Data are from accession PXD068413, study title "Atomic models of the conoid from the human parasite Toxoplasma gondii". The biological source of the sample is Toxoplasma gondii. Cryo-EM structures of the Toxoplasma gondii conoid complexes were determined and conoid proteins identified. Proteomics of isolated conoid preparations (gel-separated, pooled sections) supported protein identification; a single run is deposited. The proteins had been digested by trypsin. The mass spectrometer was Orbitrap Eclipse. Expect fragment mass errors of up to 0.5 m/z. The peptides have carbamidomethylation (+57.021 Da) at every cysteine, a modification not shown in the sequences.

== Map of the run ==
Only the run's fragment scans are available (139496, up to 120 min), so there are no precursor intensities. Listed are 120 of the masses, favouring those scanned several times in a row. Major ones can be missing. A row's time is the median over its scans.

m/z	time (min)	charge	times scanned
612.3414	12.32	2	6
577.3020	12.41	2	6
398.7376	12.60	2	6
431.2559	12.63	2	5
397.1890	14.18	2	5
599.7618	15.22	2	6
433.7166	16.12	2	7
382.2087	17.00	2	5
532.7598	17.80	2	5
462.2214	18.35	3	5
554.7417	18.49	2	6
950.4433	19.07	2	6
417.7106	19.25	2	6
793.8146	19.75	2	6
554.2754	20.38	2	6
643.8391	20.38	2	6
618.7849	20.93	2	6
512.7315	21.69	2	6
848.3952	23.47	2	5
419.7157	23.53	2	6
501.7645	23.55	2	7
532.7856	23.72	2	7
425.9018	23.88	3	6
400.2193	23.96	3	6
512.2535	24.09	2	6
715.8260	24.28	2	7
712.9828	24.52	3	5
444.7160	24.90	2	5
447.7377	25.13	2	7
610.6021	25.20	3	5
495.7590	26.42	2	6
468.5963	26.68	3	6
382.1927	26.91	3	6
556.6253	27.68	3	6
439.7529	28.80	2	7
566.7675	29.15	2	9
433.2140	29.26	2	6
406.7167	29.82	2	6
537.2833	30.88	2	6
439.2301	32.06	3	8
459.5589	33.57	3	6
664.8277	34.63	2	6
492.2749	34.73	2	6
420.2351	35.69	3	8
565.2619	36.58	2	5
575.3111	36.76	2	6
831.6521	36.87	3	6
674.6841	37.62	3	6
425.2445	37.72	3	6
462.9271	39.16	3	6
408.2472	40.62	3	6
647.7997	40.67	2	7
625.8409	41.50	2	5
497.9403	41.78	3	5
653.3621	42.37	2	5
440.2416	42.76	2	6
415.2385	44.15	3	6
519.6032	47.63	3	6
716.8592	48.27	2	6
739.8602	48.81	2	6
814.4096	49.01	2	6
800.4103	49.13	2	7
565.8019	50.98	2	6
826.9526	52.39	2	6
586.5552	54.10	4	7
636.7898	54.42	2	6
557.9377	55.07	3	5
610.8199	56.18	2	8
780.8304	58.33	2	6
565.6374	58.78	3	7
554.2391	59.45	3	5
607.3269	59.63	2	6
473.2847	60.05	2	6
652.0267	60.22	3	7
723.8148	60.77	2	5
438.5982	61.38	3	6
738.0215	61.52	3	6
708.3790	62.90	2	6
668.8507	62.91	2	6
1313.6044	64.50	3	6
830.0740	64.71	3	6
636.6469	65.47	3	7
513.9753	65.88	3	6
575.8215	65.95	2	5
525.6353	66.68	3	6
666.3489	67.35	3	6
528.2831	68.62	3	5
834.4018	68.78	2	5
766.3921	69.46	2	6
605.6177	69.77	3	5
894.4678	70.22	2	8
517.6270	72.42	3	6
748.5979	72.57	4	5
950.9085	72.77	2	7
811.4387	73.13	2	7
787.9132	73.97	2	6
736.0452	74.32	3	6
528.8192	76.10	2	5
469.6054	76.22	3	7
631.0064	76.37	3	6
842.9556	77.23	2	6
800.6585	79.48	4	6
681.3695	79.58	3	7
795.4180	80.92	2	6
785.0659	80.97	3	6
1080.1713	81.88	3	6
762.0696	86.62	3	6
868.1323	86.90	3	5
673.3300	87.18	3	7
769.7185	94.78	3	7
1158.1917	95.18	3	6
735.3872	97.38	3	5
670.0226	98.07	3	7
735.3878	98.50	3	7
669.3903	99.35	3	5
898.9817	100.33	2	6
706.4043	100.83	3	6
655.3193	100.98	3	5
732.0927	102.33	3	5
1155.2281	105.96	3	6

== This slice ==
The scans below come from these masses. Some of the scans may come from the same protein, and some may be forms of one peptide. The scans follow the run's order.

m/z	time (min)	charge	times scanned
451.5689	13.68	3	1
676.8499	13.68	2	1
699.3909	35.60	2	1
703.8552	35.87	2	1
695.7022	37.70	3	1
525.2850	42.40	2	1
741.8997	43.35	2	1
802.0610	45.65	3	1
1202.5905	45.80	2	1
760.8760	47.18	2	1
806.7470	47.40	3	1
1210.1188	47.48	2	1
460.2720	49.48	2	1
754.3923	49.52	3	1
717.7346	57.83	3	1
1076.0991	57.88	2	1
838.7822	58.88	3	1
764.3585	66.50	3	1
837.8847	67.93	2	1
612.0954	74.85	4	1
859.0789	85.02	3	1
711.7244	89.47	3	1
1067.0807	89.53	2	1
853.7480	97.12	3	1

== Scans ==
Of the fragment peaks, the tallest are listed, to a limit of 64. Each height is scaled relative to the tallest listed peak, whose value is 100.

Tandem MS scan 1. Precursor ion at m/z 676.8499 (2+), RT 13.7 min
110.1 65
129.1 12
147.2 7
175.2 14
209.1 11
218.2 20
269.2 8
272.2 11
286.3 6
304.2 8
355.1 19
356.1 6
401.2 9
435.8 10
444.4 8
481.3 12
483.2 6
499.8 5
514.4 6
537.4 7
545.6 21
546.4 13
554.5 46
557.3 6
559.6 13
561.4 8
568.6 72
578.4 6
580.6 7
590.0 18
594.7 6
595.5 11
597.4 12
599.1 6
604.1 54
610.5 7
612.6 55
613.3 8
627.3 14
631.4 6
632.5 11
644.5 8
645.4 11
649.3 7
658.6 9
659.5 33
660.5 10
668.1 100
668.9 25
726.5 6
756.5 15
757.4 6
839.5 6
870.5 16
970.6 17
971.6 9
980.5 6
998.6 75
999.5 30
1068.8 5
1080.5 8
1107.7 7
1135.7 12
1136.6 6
Call: ERDILENQHAK (0.99)
Peaks accounted for:
- 110.1: imm. H
- 129.1: y1-H2O
- 147.2: y1
- 218.2: y2
- 269.2: b2-NH3
- 286.3: b2
- 355.1: y3
- 356.1: y3 iso1
- 401.2: b3
- 435.8: b7++
- 499.8: b8++
- 514.4: b4
- 568.6: b9++
- 597.4: y5
- 604.1: b10++
- 610.5: b5-NH3
- 612.6: y10++
- 627.3: b5
- 668.1: p-H2O++
- 726.5: y6
- 756.5: b6
- 757.4: b6 iso1
- 839.5: y7
- 870.5: b7
- 970.6: a8
- 980.5: b8-H2O
- 998.6: b8
- 999.5: b8 iso1
- 1107.7: a9
- 1135.7: b9
- 1136.6: b9 iso1

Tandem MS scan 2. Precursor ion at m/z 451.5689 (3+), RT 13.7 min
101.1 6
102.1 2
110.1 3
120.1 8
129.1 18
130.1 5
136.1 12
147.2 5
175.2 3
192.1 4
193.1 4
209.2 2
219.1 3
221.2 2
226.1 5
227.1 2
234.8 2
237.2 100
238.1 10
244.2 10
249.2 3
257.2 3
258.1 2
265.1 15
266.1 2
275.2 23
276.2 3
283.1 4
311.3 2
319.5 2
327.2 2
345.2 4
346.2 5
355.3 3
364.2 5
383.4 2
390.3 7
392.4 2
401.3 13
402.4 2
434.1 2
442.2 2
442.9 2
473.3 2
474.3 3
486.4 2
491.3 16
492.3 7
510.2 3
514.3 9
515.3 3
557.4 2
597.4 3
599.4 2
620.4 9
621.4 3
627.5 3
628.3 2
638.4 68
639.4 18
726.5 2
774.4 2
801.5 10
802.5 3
Same neutral mass as scan 1, at another charge and at about the same time. Shared peaks include that scan's b3, b4, b5, y1, y3, y5 and y6.
Call: ERDILENQHAK (0.90)
Peaks accounted for:
- 110.1: imm. H
- 129.1: y1-H2O
- 147.2: y1
- 237.2: y6-H2O+++
- 355.3: y3
- 401.3: b3
- 402.4: b3 iso1
- 514.3: b4
- 515.3: b4 iso1
- 597.4: y5
- 627.5: b5
- 628.3: b5 iso1
- 726.5: y6

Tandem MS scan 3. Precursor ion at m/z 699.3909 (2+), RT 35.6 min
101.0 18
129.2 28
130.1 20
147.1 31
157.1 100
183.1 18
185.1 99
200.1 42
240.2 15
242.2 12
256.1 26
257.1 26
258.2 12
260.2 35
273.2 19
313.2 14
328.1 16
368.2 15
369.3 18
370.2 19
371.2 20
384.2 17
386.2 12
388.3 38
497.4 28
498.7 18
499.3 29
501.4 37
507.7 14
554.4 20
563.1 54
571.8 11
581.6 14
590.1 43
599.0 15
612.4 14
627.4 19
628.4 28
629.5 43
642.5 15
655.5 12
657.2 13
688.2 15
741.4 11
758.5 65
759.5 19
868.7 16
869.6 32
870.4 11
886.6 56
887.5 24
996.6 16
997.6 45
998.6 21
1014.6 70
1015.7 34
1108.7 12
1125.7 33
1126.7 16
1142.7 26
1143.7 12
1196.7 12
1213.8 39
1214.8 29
Call: ALAQQQEQLQLK (0.99)
Peaks accounted for:
- 129.2: y1-H2O
- 147.1: y1
- 157.1: a2
- 185.1: b2
- 242.2: y2-H2O
- 256.1: b3
- 260.2: y2
- 370.2: y3-H2O
- 384.2: b4
- 388.3: y3
- 501.4: y4
- 612.4: y5-NH3 or a6
- 629.5: y5
- 758.5: y6
- 759.5: y6 iso1
- 869.6: y7-NH3 or a8
- 886.6: y7
- 887.5: y7 iso1
- 996.6: y8-H2O
- 997.6: y8-NH3
- 998.6: y8-NH3 iso1
- 1014.6: y8
- 1015.7: y8 iso1
- 1125.7: y9-NH3
- 1126.7: y9-NH3 iso1
- 1142.7: y9
- 1143.7: y9 iso1
- 1196.7: y10-NH3
- 1213.8: y10
- 1214.8: y10 iso1

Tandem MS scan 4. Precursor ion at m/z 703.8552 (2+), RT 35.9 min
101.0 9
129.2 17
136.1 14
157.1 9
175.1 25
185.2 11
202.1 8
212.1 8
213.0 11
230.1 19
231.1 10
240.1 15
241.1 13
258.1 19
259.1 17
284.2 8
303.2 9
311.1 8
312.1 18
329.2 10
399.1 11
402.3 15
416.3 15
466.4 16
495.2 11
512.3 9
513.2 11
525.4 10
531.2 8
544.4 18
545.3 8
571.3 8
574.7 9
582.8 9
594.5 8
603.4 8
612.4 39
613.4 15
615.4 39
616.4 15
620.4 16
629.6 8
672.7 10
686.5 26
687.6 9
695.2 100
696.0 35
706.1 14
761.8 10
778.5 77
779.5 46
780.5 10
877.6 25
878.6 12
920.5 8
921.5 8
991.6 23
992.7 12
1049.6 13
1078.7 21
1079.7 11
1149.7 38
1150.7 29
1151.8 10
Call: QEASNVYAQLQR (0.99)
Peaks accounted for:
- 136.1: imm. Y
- 157.1: y1-H2O
- 175.1: y1
- 230.1: a2
- 240.1: b2-H2O
- 258.1: b2
- 303.2: y2
- 311.1: b3-H2O
- 329.2: b3
- 399.1: b4-NH3
- 416.3: b4 or y3
- 512.3: b5-H2O
- 513.2: b5-NH3
- 544.4: y4
- 545.3: y4 iso1
- 612.4: b6-NH3
- 613.4: b6-NH3 iso1
- 615.4: y5
- 616.4: y5 iso1
- 695.2: p-H2O++
- 778.5: y6
- 779.5: y6 iso1
- 877.6: y7
- 878.6: y7 iso1
- 991.6: y8
- 992.7: y8 iso1
- 1078.7: y9
- 1079.7: y9 iso1
- 1149.7: y10
- 1150.7: y10 iso1

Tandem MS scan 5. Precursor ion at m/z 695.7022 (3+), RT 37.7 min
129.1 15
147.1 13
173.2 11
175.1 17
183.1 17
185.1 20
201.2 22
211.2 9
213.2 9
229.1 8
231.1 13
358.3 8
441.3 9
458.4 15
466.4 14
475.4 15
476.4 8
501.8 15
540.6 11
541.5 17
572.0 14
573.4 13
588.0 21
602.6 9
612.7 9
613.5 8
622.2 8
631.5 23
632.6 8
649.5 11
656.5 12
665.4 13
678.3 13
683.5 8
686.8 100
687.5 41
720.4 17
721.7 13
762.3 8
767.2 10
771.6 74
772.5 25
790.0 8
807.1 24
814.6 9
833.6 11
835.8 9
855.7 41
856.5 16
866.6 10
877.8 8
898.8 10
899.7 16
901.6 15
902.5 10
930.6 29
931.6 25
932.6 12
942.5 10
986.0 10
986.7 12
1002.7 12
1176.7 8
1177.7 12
Call: LSSSPAPSSKDQSEAAPLALK isolated at M+1 (0.99)
Peaks accounted for:
- 129.1: y1-H2O
- 147.1: y1
- 173.2: a2
- 201.2: b2
- 541.5: y5
- 572.0: y11++
- 622.2: b7-H2O
- 683.5: y7
- 762.3: y15-H2O++
- 771.6: y15++
- 807.1: y16++
- 814.6: b9
- 855.7: y17++
- 877.8: b18++
- 899.7: y9
- 942.5: b10 or y19++
- 986.0: y20++

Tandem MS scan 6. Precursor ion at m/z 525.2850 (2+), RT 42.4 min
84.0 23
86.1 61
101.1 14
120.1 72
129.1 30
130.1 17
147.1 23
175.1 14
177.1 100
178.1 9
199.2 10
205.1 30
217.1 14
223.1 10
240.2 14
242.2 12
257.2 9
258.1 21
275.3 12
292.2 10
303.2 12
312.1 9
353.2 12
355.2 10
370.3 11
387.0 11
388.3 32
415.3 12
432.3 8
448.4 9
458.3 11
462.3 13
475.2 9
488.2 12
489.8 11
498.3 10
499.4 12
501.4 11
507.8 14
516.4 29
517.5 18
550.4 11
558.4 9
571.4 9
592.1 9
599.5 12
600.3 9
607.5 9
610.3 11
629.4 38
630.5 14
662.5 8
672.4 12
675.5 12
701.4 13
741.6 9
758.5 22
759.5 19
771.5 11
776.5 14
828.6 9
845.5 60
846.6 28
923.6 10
Call: GFSELQLQK (0.99)
Peaks accounted for:
- 86.1: imm. L/I
- 120.1: imm. F
- 129.1: y1-H2O
- 147.1: y1
- 177.1: a2
- 205.1: b2
- 257.2: y2-H2O
- 258.1: y2-NH3
- 275.3: y2
- 292.2: b3
- 370.3: y3-H2O
- 388.3: y3
- 499.4: y4-NH3
- 629.4: y5
- 630.5: y5 iso1
- 758.5: y6
- 845.5: y7
- 846.6: y7 iso1

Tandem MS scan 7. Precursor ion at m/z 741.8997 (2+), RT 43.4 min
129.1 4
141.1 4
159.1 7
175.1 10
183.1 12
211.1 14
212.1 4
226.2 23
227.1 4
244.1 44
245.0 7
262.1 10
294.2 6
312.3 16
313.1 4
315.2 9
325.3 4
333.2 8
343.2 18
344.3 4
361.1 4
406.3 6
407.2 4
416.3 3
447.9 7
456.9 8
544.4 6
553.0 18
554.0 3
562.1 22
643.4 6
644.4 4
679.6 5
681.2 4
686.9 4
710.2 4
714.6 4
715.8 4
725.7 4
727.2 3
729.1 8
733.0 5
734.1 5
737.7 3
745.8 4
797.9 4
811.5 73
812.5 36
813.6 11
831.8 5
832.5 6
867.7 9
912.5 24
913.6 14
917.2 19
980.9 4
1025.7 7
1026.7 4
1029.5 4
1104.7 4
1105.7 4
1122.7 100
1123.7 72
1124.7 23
Call: SSSVPLTPAVGASGPR (0.98)
Peaks accounted for:
- 175.1: b2 or y1
- 244.1: b3-H2O
- 262.1: b3
- 312.3: y3-NH3
- 333.2: a4
- 343.2: b4-H2O
- 361.1: b4
- 406.3: y9++
- 416.3: y4
- 456.9: y10++
- 544.4: y6
- 553.0: y12-H2O++
- 562.1: y12++
- 643.4: y7
- 733.0: p-H2O++
- 811.5: y9
- 812.5: y9 iso1
- 912.5: y10
- 913.6: y10 iso1
- 1025.7: y11
- 1026.7: y11 iso1
- 1104.7: y12-H2O
- 1122.7: y12
- 1123.7: y12 iso1

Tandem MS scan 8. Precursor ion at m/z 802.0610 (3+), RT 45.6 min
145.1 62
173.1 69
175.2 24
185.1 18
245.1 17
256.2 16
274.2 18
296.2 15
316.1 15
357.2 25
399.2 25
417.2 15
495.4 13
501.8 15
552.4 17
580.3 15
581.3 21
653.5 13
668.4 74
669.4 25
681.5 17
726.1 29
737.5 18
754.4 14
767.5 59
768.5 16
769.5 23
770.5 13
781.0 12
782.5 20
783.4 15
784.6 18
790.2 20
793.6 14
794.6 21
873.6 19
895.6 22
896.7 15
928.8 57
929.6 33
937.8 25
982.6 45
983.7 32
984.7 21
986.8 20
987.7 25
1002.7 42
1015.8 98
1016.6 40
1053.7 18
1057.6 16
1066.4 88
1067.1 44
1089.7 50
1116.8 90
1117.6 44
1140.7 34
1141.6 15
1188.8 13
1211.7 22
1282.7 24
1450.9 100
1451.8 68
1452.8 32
Call: TATTGVQTGHPAAASASQVSCVFR (0.99)
Peaks accounted for:
- 145.1: a2
- 173.1: b2
- 175.2: y1
- 256.2: b3-H2O
- 274.2: b3
- 357.2: b4-H2O
- 581.3: y4
- 668.4: y5
- 669.4: y5 iso1
- 726.1: y14++
- 767.5: y6
- 768.5: y6 iso1
- 794.6: y15++
- 873.6: y17++
- 895.6: y7
- 896.7: y7 iso1
- 937.8: y18++
- 982.6: y8
- 983.7: y8 iso1
- 1015.8: y20++
- 1053.7: y9
- 1066.4: y21++
- 1116.8: y22++
- 1140.7: y10
- 1141.6: y10 iso1
- 1211.7: y11
- 1282.7: y12
- 1450.9: y14
- 1451.8: y14 iso1

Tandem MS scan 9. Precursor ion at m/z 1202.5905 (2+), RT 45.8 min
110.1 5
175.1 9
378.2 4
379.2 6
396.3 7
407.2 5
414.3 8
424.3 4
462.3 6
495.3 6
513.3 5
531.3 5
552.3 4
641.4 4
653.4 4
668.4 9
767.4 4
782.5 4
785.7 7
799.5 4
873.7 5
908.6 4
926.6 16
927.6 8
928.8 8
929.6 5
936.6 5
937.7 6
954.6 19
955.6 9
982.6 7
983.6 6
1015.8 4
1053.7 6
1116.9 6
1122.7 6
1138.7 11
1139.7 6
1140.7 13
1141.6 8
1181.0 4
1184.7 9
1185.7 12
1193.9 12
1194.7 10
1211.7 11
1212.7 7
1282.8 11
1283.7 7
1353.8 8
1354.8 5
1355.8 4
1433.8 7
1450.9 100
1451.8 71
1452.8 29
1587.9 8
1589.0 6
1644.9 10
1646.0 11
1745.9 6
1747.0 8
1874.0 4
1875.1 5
Same neutral mass as scan 8, at another charge and at about the same time. The peaks in common include that scan's y9, y10, y11, y12, y14, y17++, y20++ and y22++.
Call: TATTGVQTGHPAAASASQVSCVFR (0.99)
Peaks accounted for:
- 110.1: imm. H
- 175.1: y1
- 414.3: b5-H2O
- 513.3: b6-H2O
- 531.3: b6
- 641.4: b7-H2O
- 668.4: y5
- 767.4: y6
- 799.5: b9-H2O
- 873.7: y17++
- 926.6: a10
- 936.6: b10-H2O
- 954.6: b10
- 955.6: b10 iso1
- 982.6: y8
- 983.6: y8 iso1
- 1015.8: y20++
- 1053.7: y9
- 1116.9: y22++
- 1140.7: y10
- 1141.6: y10 iso1
- 1193.9: p-H2O++
- 1211.7: y11
- 1212.7: y11 iso1
- 1282.8: y12
- 1283.7: y12 iso1
- 1353.8: y13
- 1354.8: y13 iso1
- 1433.8: y14-NH3
- 1450.9: y14
- 1451.8: y14 iso1
- 1587.9: y15
- 1589.0: y15 iso1
- 1644.9: y16
- 1646.0: y16 iso1
- 1745.9: y17
- 1747.0: y17 iso1
- 1874.0: y18
- 1875.1: y18 iso1

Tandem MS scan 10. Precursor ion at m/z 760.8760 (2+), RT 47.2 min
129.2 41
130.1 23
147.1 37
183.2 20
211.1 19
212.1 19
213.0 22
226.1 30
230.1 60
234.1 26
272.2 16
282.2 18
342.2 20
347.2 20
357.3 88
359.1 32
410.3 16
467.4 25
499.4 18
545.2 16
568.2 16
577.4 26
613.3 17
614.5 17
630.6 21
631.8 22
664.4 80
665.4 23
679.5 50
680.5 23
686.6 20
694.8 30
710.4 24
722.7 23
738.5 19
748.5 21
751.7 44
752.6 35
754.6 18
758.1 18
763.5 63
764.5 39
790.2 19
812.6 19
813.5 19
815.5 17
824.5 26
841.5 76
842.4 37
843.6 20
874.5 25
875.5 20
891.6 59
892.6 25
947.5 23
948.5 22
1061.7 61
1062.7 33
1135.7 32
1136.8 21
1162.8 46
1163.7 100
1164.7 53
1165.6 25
Call: DNETGLQVSTEISK (0.99)
Peaks accounted for:
- 129.2: y1-H2O
- 147.1: y1
- 212.1: b2-H2O
- 213.0: b2-NH3
- 230.1: b2
- 234.1: y2
- 342.2: b3-NH3
- 347.2: y3
- 359.1: b3
- 499.4: b5-H2O
- 577.4: y5
- 613.3: b6-NH3
- 664.4: y6
- 665.4: y6 iso1
- 751.7: p-H2O++
- 763.5: y7
- 764.5: y7 iso1
- 874.5: y8-NH3
- 891.6: y8
- 892.6: y8 iso1
- 1061.7: y10
- 1062.7: y10 iso1
- 1162.8: y11

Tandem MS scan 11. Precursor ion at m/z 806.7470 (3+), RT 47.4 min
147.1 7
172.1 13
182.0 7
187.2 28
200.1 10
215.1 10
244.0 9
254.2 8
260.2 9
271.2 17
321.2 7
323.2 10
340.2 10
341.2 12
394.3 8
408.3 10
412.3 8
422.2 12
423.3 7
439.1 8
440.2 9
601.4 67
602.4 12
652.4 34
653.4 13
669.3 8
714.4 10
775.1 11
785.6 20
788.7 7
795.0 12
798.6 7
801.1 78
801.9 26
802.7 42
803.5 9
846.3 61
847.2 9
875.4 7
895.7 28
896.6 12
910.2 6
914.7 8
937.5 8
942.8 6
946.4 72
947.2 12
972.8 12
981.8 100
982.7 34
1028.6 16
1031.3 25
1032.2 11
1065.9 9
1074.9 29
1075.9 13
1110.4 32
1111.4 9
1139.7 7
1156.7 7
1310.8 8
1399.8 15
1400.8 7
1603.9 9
Call: QAASVATVSPAASRPSEGVPFSSSK (0.99)
Peaks accounted for:
- 147.1: y1
- 172.1: a2
- 182.0: b2-H2O
- 200.1: b2
- 254.2: b3-NH3
- 271.2: b3
- 321.2: y3
- 340.2: b4-H2O
- 341.2: b4-NH3
- 408.3: y4
- 439.1: b5-H2O
- 440.2: b5-NH3
- 601.4: a7
- 652.4: y6
- 653.4: y6 iso1
- 798.6: b9-NH3
- 801.1: p-H2O+++
- 802.7: y16++
- 846.3: y17++
- 895.7: y18++
- 937.5: y9
- 946.4: y19++
- 972.8: y20-H2O++ or y20-NH3++
- 981.8: y20++
- 1031.3: y21++
- 1065.9: y22-H2O++ or y22-NH3++
- 1074.9: y22++
- 1110.4: y23++
- 1603.9: y16

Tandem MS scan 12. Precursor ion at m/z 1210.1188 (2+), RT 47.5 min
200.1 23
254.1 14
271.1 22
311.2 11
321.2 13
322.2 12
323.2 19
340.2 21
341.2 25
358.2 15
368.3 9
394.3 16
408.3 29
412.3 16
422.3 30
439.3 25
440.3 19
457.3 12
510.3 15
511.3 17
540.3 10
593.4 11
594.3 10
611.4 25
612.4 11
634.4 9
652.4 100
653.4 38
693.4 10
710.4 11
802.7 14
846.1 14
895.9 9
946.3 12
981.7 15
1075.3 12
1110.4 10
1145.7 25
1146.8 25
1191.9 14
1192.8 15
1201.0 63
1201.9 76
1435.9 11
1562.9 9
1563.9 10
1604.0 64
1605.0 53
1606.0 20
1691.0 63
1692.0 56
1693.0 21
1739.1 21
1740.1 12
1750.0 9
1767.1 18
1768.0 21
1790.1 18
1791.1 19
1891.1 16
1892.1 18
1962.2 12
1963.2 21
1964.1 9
Call: QAASVATVSPAASRPSEGVPFSSSK isolated at M+1 (0.99)
Peaks accounted for:
- 200.1: b2
- 254.1: b3-NH3
- 271.1: b3
- 321.2: y3
- 340.2: b4-H2O
- 341.2: b4-NH3
- 358.2: b4
- 408.3: y4
- 439.3: b5-H2O
- 457.3: b5
- 510.3: b6-H2O
- 511.3: b6-NH3
- 611.4: b7-H2O
- 634.4: y6-H2O
- 652.4: y6
- 653.4: y6 iso1
- 710.4: b8-H2O
- 802.7: y16++
- 846.1: y17++
- 946.3: y19++
- 981.7: y20++
- 1110.4: y23++
- 1145.7: y24++
- 1201.0: p-H2O++
- 1435.9: y14
- 1604.0: y16
- 1605.0: y16 iso1
- 1691.0: y17
- 1692.0: y17 iso1
- 1750.0: b19-NH3
- 1767.1: b19
- 1768.0: b19 iso1
- 1790.1: y18
- 1791.1: y18 iso1
- 1891.1: y19
- 1892.1: y19 iso1
- 1962.2: y20

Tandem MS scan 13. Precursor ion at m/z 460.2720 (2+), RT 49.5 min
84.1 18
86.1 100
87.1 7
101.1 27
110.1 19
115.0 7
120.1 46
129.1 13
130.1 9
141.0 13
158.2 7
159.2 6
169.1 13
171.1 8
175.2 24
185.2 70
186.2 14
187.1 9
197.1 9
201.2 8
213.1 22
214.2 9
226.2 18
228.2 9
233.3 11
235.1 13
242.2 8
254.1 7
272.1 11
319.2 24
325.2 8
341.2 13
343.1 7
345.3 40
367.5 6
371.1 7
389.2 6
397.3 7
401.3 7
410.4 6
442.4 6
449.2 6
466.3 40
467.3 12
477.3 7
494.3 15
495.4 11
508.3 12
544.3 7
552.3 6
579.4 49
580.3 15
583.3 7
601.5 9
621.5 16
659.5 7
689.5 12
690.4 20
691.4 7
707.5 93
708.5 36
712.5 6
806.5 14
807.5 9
Call: LVQLFGSR (0.99)
Peaks accounted for:
- 120.1: imm. F
- 158.2: y1-NH3
- 175.2: y1
- 185.2: a2
- 213.1: b2
- 319.2: y3
- 341.2: b3
- 449.2: y4-NH3
- 466.3: y4
- 467.3: y4 iso1
- 579.4: y5
- 580.3: y5 iso1
- 601.5: b5
- 690.4: y6-NH3
- 691.4: y6-NH3 iso1
- 707.5: y6
- 708.5: y6 iso1
- 806.5: y7
- 807.5: y7 iso1

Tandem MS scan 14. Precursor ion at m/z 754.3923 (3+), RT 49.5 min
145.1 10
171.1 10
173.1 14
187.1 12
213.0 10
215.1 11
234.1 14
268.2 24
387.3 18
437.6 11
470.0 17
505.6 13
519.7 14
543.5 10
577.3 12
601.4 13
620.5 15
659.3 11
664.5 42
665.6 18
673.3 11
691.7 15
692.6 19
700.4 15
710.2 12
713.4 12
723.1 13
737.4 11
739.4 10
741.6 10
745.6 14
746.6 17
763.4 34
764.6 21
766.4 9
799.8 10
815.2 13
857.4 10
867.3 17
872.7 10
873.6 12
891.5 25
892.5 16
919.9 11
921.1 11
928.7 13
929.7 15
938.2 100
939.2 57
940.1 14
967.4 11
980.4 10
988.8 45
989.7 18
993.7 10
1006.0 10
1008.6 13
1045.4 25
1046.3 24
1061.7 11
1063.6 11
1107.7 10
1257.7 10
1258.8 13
Compared with scan 10, this peptide measures about 740.42 Da heavier. The peaks in common include that scan's y2, y5, y6, y7, y8 and y10.
Call: ATLTPTRDNETGLQVSTEISK (0.99)
Peaks accounted for:
- 145.1: a2
- 173.1: b2
- 234.1: y2
- 268.2: b3-H2O
- 387.3: b4
- 577.3: y5
- 620.5: b12-H2O++
- 664.5: y6
- 665.6: y6 iso1
- 713.4: a7
- 763.4: y7
- 764.6: y7 iso1
- 799.8: b15++
- 891.5: y8
- 892.5: y8 iso1
- 938.2: y17++
- 988.8: y18++
- 1061.7: y10
- 1257.7: b12

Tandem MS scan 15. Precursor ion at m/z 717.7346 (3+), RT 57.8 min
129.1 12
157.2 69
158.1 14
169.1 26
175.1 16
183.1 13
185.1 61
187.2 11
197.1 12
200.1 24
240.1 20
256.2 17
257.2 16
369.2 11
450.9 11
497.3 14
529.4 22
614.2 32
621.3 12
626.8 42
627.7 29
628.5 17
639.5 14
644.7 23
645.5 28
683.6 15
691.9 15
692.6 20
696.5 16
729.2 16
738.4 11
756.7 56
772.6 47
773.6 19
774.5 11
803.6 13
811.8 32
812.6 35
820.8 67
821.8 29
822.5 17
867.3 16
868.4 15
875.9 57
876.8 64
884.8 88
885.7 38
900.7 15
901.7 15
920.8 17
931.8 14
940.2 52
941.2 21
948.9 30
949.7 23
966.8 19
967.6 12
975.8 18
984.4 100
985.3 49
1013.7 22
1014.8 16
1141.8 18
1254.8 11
Against scan 3, this peptide measures about 753.41 Da heavier. Recurring here: scan 3's b2 and b3. Shifted by that mass: that scan's y1 to 900.7 (y7 here), y2 to 1013.7 (y8 here), y3 to 1141.8 (y9 here), y4 to 1254.8 (y10 here).
Call: ALAQQQEQLQLKQDLLQR (0.99)
Peaks accounted for:
- 157.2: a2 or y1-H2O
- 175.1: y1
- 185.1: b2
- 256.2: b3
- 450.9: y7++
- 529.4: y4
- 626.8: b11++
- 644.7: y5
- 756.7: y12++
- 772.6: y6
- 773.6: y6 iso1
- 811.8: b14++ or y13-H2O++
- 820.8: y13++
- 884.8: y14++
- 900.7: y7
- 948.9: y15++
- 984.4: y16++
- 1013.7: y8
- 1014.8: y8 iso1
- 1141.8: y9
- 1254.8: y10

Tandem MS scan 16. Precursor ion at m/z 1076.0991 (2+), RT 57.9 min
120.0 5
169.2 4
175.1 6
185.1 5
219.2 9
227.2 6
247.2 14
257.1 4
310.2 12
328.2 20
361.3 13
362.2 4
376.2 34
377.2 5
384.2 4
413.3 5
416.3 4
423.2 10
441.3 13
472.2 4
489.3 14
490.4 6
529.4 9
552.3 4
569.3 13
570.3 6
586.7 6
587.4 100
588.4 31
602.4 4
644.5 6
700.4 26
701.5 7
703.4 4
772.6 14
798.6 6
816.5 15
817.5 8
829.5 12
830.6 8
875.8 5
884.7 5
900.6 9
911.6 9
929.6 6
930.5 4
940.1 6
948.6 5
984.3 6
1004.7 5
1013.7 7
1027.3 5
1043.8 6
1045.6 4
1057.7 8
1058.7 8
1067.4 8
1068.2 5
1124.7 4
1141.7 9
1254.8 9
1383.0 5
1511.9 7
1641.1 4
Same neutral mass as scan 15, at another charge and at about the same time. Recurring here: that scan's y5, y6, y7, y8, y9, y10, y14++ and y15++.
Call: ALAQQQEQLQLKQDLLQR (0.99)
Peaks accounted for:
- 175.1: y1
- 185.1: b2
- 384.2: b4
- 416.3: y3
- 529.4: y4
- 644.5: y5
- 772.6: y6
- 884.7: y14++
- 900.6: y7
- 948.6: y15++
- 1013.7: y8
- 1067.4: p-H2O++
- 1124.7: y9-NH3
- 1141.7: y9
- 1254.8: y10
- 1383.0: y11
- 1511.9: y12

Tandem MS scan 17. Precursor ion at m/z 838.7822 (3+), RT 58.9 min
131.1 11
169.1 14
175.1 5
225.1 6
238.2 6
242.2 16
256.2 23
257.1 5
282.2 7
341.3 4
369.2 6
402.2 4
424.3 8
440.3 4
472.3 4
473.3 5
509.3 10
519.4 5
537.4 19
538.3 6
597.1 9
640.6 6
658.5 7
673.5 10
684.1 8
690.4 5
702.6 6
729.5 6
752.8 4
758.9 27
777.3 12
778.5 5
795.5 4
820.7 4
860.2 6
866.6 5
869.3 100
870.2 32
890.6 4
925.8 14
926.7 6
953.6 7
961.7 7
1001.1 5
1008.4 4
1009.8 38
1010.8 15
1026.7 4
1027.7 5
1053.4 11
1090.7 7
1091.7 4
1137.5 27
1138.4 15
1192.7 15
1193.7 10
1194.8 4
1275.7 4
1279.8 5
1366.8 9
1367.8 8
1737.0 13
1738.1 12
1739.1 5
Call: LQPASPALPSSVSSPAASHASSPLVR (0.99)
Peaks accounted for:
- 175.1: y1
- 242.2: b2
- 256.2: y2-H2O
- 597.1: y12++
- 658.5: y6
- 673.5: y21+++
- 684.1: y14++
- 729.5: y7
- 777.3: y16++
- 820.7: y17++
- 860.2: y18-H2O++
- 866.6: y8
- 869.3: y18++
- 925.8: y19++
- 953.6: y9
- 1009.8: y21++
- 1053.4: y22++
- 1137.5: y24++
- 1192.7: y12
- 1193.7: y12 iso1
- 1279.8: y13
- 1366.8: y14
- 1367.8: y14 iso1
- 1737.0: y18
- 1738.1: y18 iso1

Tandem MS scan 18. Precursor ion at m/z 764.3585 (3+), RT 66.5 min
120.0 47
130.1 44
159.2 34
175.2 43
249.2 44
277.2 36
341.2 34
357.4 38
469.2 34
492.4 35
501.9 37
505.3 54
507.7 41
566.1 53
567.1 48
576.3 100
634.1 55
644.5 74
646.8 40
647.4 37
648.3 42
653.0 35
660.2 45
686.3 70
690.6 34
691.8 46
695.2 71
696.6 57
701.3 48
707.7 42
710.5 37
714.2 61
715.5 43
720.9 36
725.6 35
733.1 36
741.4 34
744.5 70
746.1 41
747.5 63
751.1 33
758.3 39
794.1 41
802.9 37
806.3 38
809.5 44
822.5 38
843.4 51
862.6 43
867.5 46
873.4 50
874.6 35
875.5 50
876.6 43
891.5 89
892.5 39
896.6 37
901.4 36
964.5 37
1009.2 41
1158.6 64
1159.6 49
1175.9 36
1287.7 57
Call: FESPREEPWELEDAASVSGR (0.99)
Peaks accounted for:
- 159.2: imm. W
- 175.2: y1
- 249.2: a2
- 277.2: b2
- 505.3: y5
- 576.3: y6
- 644.5: b10++
- 647.4: y7
- 660.2: y12++
- 875.5: b7
- 891.5: y9
- 892.5: y9 iso1
- 964.5: y17++
- 1158.6: b9
- 1159.6: b9 iso1
- 1287.7: b10

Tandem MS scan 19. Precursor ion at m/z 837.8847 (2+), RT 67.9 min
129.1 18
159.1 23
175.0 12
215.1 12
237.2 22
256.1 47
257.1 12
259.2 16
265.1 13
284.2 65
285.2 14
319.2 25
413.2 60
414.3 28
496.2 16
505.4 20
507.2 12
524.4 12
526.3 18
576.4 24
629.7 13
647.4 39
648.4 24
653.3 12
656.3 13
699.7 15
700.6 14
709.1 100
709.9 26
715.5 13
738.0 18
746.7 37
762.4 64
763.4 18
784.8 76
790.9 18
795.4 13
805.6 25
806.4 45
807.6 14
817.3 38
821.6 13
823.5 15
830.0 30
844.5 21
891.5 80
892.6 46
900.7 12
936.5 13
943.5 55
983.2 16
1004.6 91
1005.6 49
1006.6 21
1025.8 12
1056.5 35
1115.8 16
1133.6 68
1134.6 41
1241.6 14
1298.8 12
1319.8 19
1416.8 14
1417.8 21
Relative to scan 18, the neutral mass is about 616.30 Da lighter. The peaks in common include scan 18's y1, y5, y6, y7 and y9. Moved by the same mass: that scan's b7 to 259.2 (b2 here).
Call: EEPWELEDAASVSGR (0.99)
Peaks accounted for:
- 159.1: imm. W
- 175.0: y1
- 215.1: y2-NH3
- 259.2: b2
- 319.2: y3
- 505.4: y5
- 524.4: b4-H2O
- 576.4: y6
- 647.4: y7
- 653.3: b5-H2O
- 709.1: y13++
- 762.4: y8
- 763.4: y8 iso1
- 891.5: y9
- 892.6: y9 iso1
- 1004.6: y10
- 1005.6: y10 iso1
- 1133.6: y11
- 1134.6: y11 iso1
- 1319.8: y12
- 1416.8: y13

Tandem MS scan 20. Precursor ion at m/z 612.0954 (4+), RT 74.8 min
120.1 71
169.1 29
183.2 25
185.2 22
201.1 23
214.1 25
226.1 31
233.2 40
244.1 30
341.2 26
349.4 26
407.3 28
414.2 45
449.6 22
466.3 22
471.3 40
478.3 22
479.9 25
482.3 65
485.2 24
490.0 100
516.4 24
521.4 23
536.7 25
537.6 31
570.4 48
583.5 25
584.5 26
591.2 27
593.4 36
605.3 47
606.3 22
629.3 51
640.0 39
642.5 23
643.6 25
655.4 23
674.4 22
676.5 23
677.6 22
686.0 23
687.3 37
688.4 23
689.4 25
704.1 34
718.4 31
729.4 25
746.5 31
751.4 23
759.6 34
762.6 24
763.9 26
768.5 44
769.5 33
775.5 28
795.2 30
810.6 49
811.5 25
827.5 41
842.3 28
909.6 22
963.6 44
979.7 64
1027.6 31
Call: RAADGVQEAAAAILEPIQPIQKR (0.99)
Peaks accounted for:
- 414.2: b4 or b8++
- 471.3: b5
- 485.2: b10++
- 570.4: b6
- 583.5: y16+++
- 763.9: y22+++
- 827.5: b8
- 979.7: y8

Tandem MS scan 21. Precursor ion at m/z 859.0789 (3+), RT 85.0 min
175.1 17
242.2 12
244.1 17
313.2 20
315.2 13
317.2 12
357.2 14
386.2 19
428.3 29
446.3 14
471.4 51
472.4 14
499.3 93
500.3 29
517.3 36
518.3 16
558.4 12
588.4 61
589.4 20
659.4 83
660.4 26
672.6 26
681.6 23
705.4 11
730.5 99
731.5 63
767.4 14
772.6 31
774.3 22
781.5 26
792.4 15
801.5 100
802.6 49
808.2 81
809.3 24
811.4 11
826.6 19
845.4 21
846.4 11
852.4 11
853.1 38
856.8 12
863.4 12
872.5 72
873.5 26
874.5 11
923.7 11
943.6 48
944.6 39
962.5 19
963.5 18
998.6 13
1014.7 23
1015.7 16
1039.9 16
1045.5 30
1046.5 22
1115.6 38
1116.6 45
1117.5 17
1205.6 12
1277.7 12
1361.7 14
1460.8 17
Call: WGLAAPGNSSDM[Oxidation]SAVTAAAAAAAAEAAR (0.99)
Peaks accounted for:
- 175.1: y1
- 244.1: b2
- 317.2: y3
- 357.2: b3
- 428.3: b4
- 446.3: y4
- 471.4: a5 or b10++
- 499.3: b5
- 517.3: y5
- 518.3: y5 iso1
- 558.4: y13++
- 588.4: y6
- 589.4: y6 iso1
- 659.4: y7
- 660.4: y7 iso1
- 672.6: b14-H2O++
- 681.6: b14++
- 730.5: y8
- 767.4: b8
- 772.6: b16-H2O++
- 781.5: b16++
- 801.5: y9
- 802.6: y9 iso1
- 808.2: b17-H2O++
- 852.4: b18++ or y19-H2O++
- 872.5: y10
- 873.5: y10 iso1
- 923.7: b20++
- 943.6: y11
- 1014.7: y12
- 1015.7: y12 iso1
- 1115.6: y13
- 1361.7: b14
- 1460.8: b15

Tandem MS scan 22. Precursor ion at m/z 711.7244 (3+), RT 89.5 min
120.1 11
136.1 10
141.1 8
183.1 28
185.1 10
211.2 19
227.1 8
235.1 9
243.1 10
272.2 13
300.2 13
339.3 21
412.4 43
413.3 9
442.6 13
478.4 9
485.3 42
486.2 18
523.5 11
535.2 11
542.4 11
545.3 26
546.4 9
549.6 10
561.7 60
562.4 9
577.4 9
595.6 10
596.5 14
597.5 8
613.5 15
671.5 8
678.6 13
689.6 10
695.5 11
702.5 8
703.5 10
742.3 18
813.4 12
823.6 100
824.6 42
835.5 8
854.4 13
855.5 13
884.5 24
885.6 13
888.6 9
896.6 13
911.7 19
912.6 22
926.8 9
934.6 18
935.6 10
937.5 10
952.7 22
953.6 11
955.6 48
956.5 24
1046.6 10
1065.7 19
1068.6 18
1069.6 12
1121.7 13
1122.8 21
Call: AADGVQEAAAAILEPIQPIQK (0.99)
Peaks accounted for:
- 412.4: y7++
- 478.4: b11++
- 485.3: y4
- 486.2: y4 iso1
- 535.2: b12++
- 542.4: b6
- 596.5: y5-NH3
- 613.5: y5
- 671.5: b7
- 695.5: b15-H2O++
- 813.4: b9
- 823.6: y7
- 824.6: y7 iso1
- 884.5: b10
- 885.6: b10 iso1
- 934.6: y8-H2O
- 937.5: b11-H2O
- 952.7: y8
- 953.6: y8 iso1
- 955.6: b11
- 956.5: b11 iso1
- 1065.7: y9
- 1068.6: b12
- 1069.6: b12 iso1

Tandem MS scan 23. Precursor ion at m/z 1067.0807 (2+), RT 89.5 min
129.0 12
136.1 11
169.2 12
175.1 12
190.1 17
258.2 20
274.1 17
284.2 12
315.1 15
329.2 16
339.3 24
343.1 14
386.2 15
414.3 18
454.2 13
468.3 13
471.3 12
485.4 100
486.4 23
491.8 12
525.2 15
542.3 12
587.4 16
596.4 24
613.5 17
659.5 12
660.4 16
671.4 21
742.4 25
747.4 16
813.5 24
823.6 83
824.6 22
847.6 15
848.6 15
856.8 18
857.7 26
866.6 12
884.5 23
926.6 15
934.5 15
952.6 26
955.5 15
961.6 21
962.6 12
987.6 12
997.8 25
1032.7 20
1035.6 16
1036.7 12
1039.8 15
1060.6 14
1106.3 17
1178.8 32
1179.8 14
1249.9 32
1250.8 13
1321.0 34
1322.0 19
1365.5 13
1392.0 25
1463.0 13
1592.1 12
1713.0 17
Same neutral mass as scan 22, at another charge and at about the same time. Shared peaks include scan 22's b7, b9, b10, b11, y4, y5, y7 and y8.
Call: AADGVQEAAAAILEPIQPIQK (0.99)
Peaks accounted for:
- 258.2: b3
- 315.1: b4
- 386.2: a5
- 414.3: b5
- 485.4: y4
- 486.4: y4 iso1
- 525.2: b6-NH3
- 542.3: b6
- 596.4: y5-NH3
- 613.5: y5
- 671.4: b7
- 742.4: b8
- 813.5: b9
- 823.6: y7
- 824.6: y7 iso1
- 884.5: b10
- 952.6: y8
- 955.5: b11
- 1178.8: y10
- 1179.8: y10 iso1
- 1249.9: y11
- 1250.8: y11 iso1
- 1321.0: y12
- 1322.0: y12 iso1
- 1392.0: y13
- 1463.0: y14
- 1592.1: y15

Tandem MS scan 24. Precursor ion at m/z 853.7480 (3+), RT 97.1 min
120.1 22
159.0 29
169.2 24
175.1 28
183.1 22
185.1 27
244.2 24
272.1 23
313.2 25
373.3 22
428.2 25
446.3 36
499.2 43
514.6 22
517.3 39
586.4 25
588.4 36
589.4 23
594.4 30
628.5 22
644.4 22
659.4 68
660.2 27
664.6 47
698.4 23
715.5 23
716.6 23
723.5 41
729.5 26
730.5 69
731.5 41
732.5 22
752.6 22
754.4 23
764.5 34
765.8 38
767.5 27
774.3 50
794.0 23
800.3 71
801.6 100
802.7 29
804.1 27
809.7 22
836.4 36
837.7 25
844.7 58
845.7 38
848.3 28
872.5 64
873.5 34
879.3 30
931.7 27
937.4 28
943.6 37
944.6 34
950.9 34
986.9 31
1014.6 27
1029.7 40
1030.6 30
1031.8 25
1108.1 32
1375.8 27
Compared with scan 21, the neutral mass is about 15.99 Da lighter. The peaks in common include scan 21's y5, y6, y7, y8, y9, y10, y11 and y12.
Call: WGLAAPGNSSDMSAVTAAAAAAAAEAAR (0.99)
Peaks accounted for:
- 175.1: y1
- 244.2: b2
- 428.2: b4 or y4-H2O
- 446.3: y4
- 499.2: b5
- 517.3: y5
- 588.4: y6
- 594.4: b12++
- 659.4: y7
- 660.2: y7 iso1
- 664.6: b14-H2O++
- 730.5: y8
- 731.5: y8 iso1
- 752.6: y17++
- 764.5: b16-H2O++
- 767.5: b8
- 801.6: y9
- 802.7: y9 iso1
- 836.4: b9-H2O
- 844.7: b18++
- 872.5: y10
- 873.5: y10 iso1
- 943.6: y11
- 950.9: b21++
- 986.9: b22++
- 1014.6: y12

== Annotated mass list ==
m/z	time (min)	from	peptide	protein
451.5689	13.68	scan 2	ERDILENQHAK	Uncharacterized protein (S8F387)
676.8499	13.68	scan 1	ERDILENQHAK	Uncharacterized protein (S8F387)
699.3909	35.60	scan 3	ALAQQQEQLQLK	Uncharacterized protein (S8F387)
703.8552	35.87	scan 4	QEASNVYAQLQR	Uncharacterized protein (S8F387)
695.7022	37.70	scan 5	LSSSPAPSSKDQSEAAPLALK isolated at M+1	Uncharacterized protein (S8F387)
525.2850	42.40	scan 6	GFSELQLQK	Uncharacterized protein (S8F387)
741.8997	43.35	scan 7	SSSVPLTPAVGASGPR	Uncharacterized protein (S8F387)
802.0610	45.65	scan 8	TATTGVQTGHPAAASASQVSCVFR	Uncharacterized protein (S8F387)
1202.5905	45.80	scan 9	TATTGVQTGHPAAASASQVSCVFR	Uncharacterized protein (S8F387)
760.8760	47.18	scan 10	DNETGLQVSTEISK	Uncharacterized protein (S8F387)
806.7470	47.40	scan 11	QAASVATVSPAASRPSEGVPFSSSK	Uncharacterized protein (S8F387)
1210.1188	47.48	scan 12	QAASVATVSPAASRPSEGVPFSSSK isolated at M+1	Uncharacterized protein (S8F387)
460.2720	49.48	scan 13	LVQLFGSR	Uncharacterized protein (S8F387)
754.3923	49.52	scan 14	ATLTPTRDNETGLQVSTEISK	Uncharacterized protein (S8F387)
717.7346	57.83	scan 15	ALAQQQEQLQLKQDLLQR	Uncharacterized protein (S8F387)
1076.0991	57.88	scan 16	ALAQQQEQLQLKQDLLQR	Uncharacterized protein (S8F387)
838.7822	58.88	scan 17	LQPASPALPSSVSSPAASHASSPLVR	Uncharacterized protein (S8F387)
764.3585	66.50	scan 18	FESPREEPWELEDAASVSGR	Uncharacterized protein (S8F387)
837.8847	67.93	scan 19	EEPWELEDAASVSGR	Uncharacterized protein (S8F387)
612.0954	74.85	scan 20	RAADGVQEAAAAILEPIQPIQKR	Uncharacterized protein (S8F387)
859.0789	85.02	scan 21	WGLAAPGNSSDM[Oxidation]SAVTAAAAAAAAEAAR	Uncharacterized protein (S8F387)
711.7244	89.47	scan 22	AADGVQEAAAAILEPIQPIQK	Uncharacterized protein (S8F387)
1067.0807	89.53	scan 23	AADGVQEAAAAILEPIQPIQK	Uncharacterized protein (S8F387)
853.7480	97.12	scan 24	WGLAAPGNSSDMSAVTAAAAAAAAEAAR	Uncharacterized protein (S8F387)

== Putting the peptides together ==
- Scans 1, 2, 3, 4, 5, 6, 7, 8, 9, 10, 11, 12, 13, 14, 15, 16, 17, 18, 19, 20, 21, 22, 23 and 24: 18 peptides of Uncharacterized protein (TGME49_202220, S8F387). These scans cover residues 333-373, 377-432, 448-468, 569-593, 637-652, 854-873, 962-985, 1032-1059 and 1064-1094 of its 1148 residues.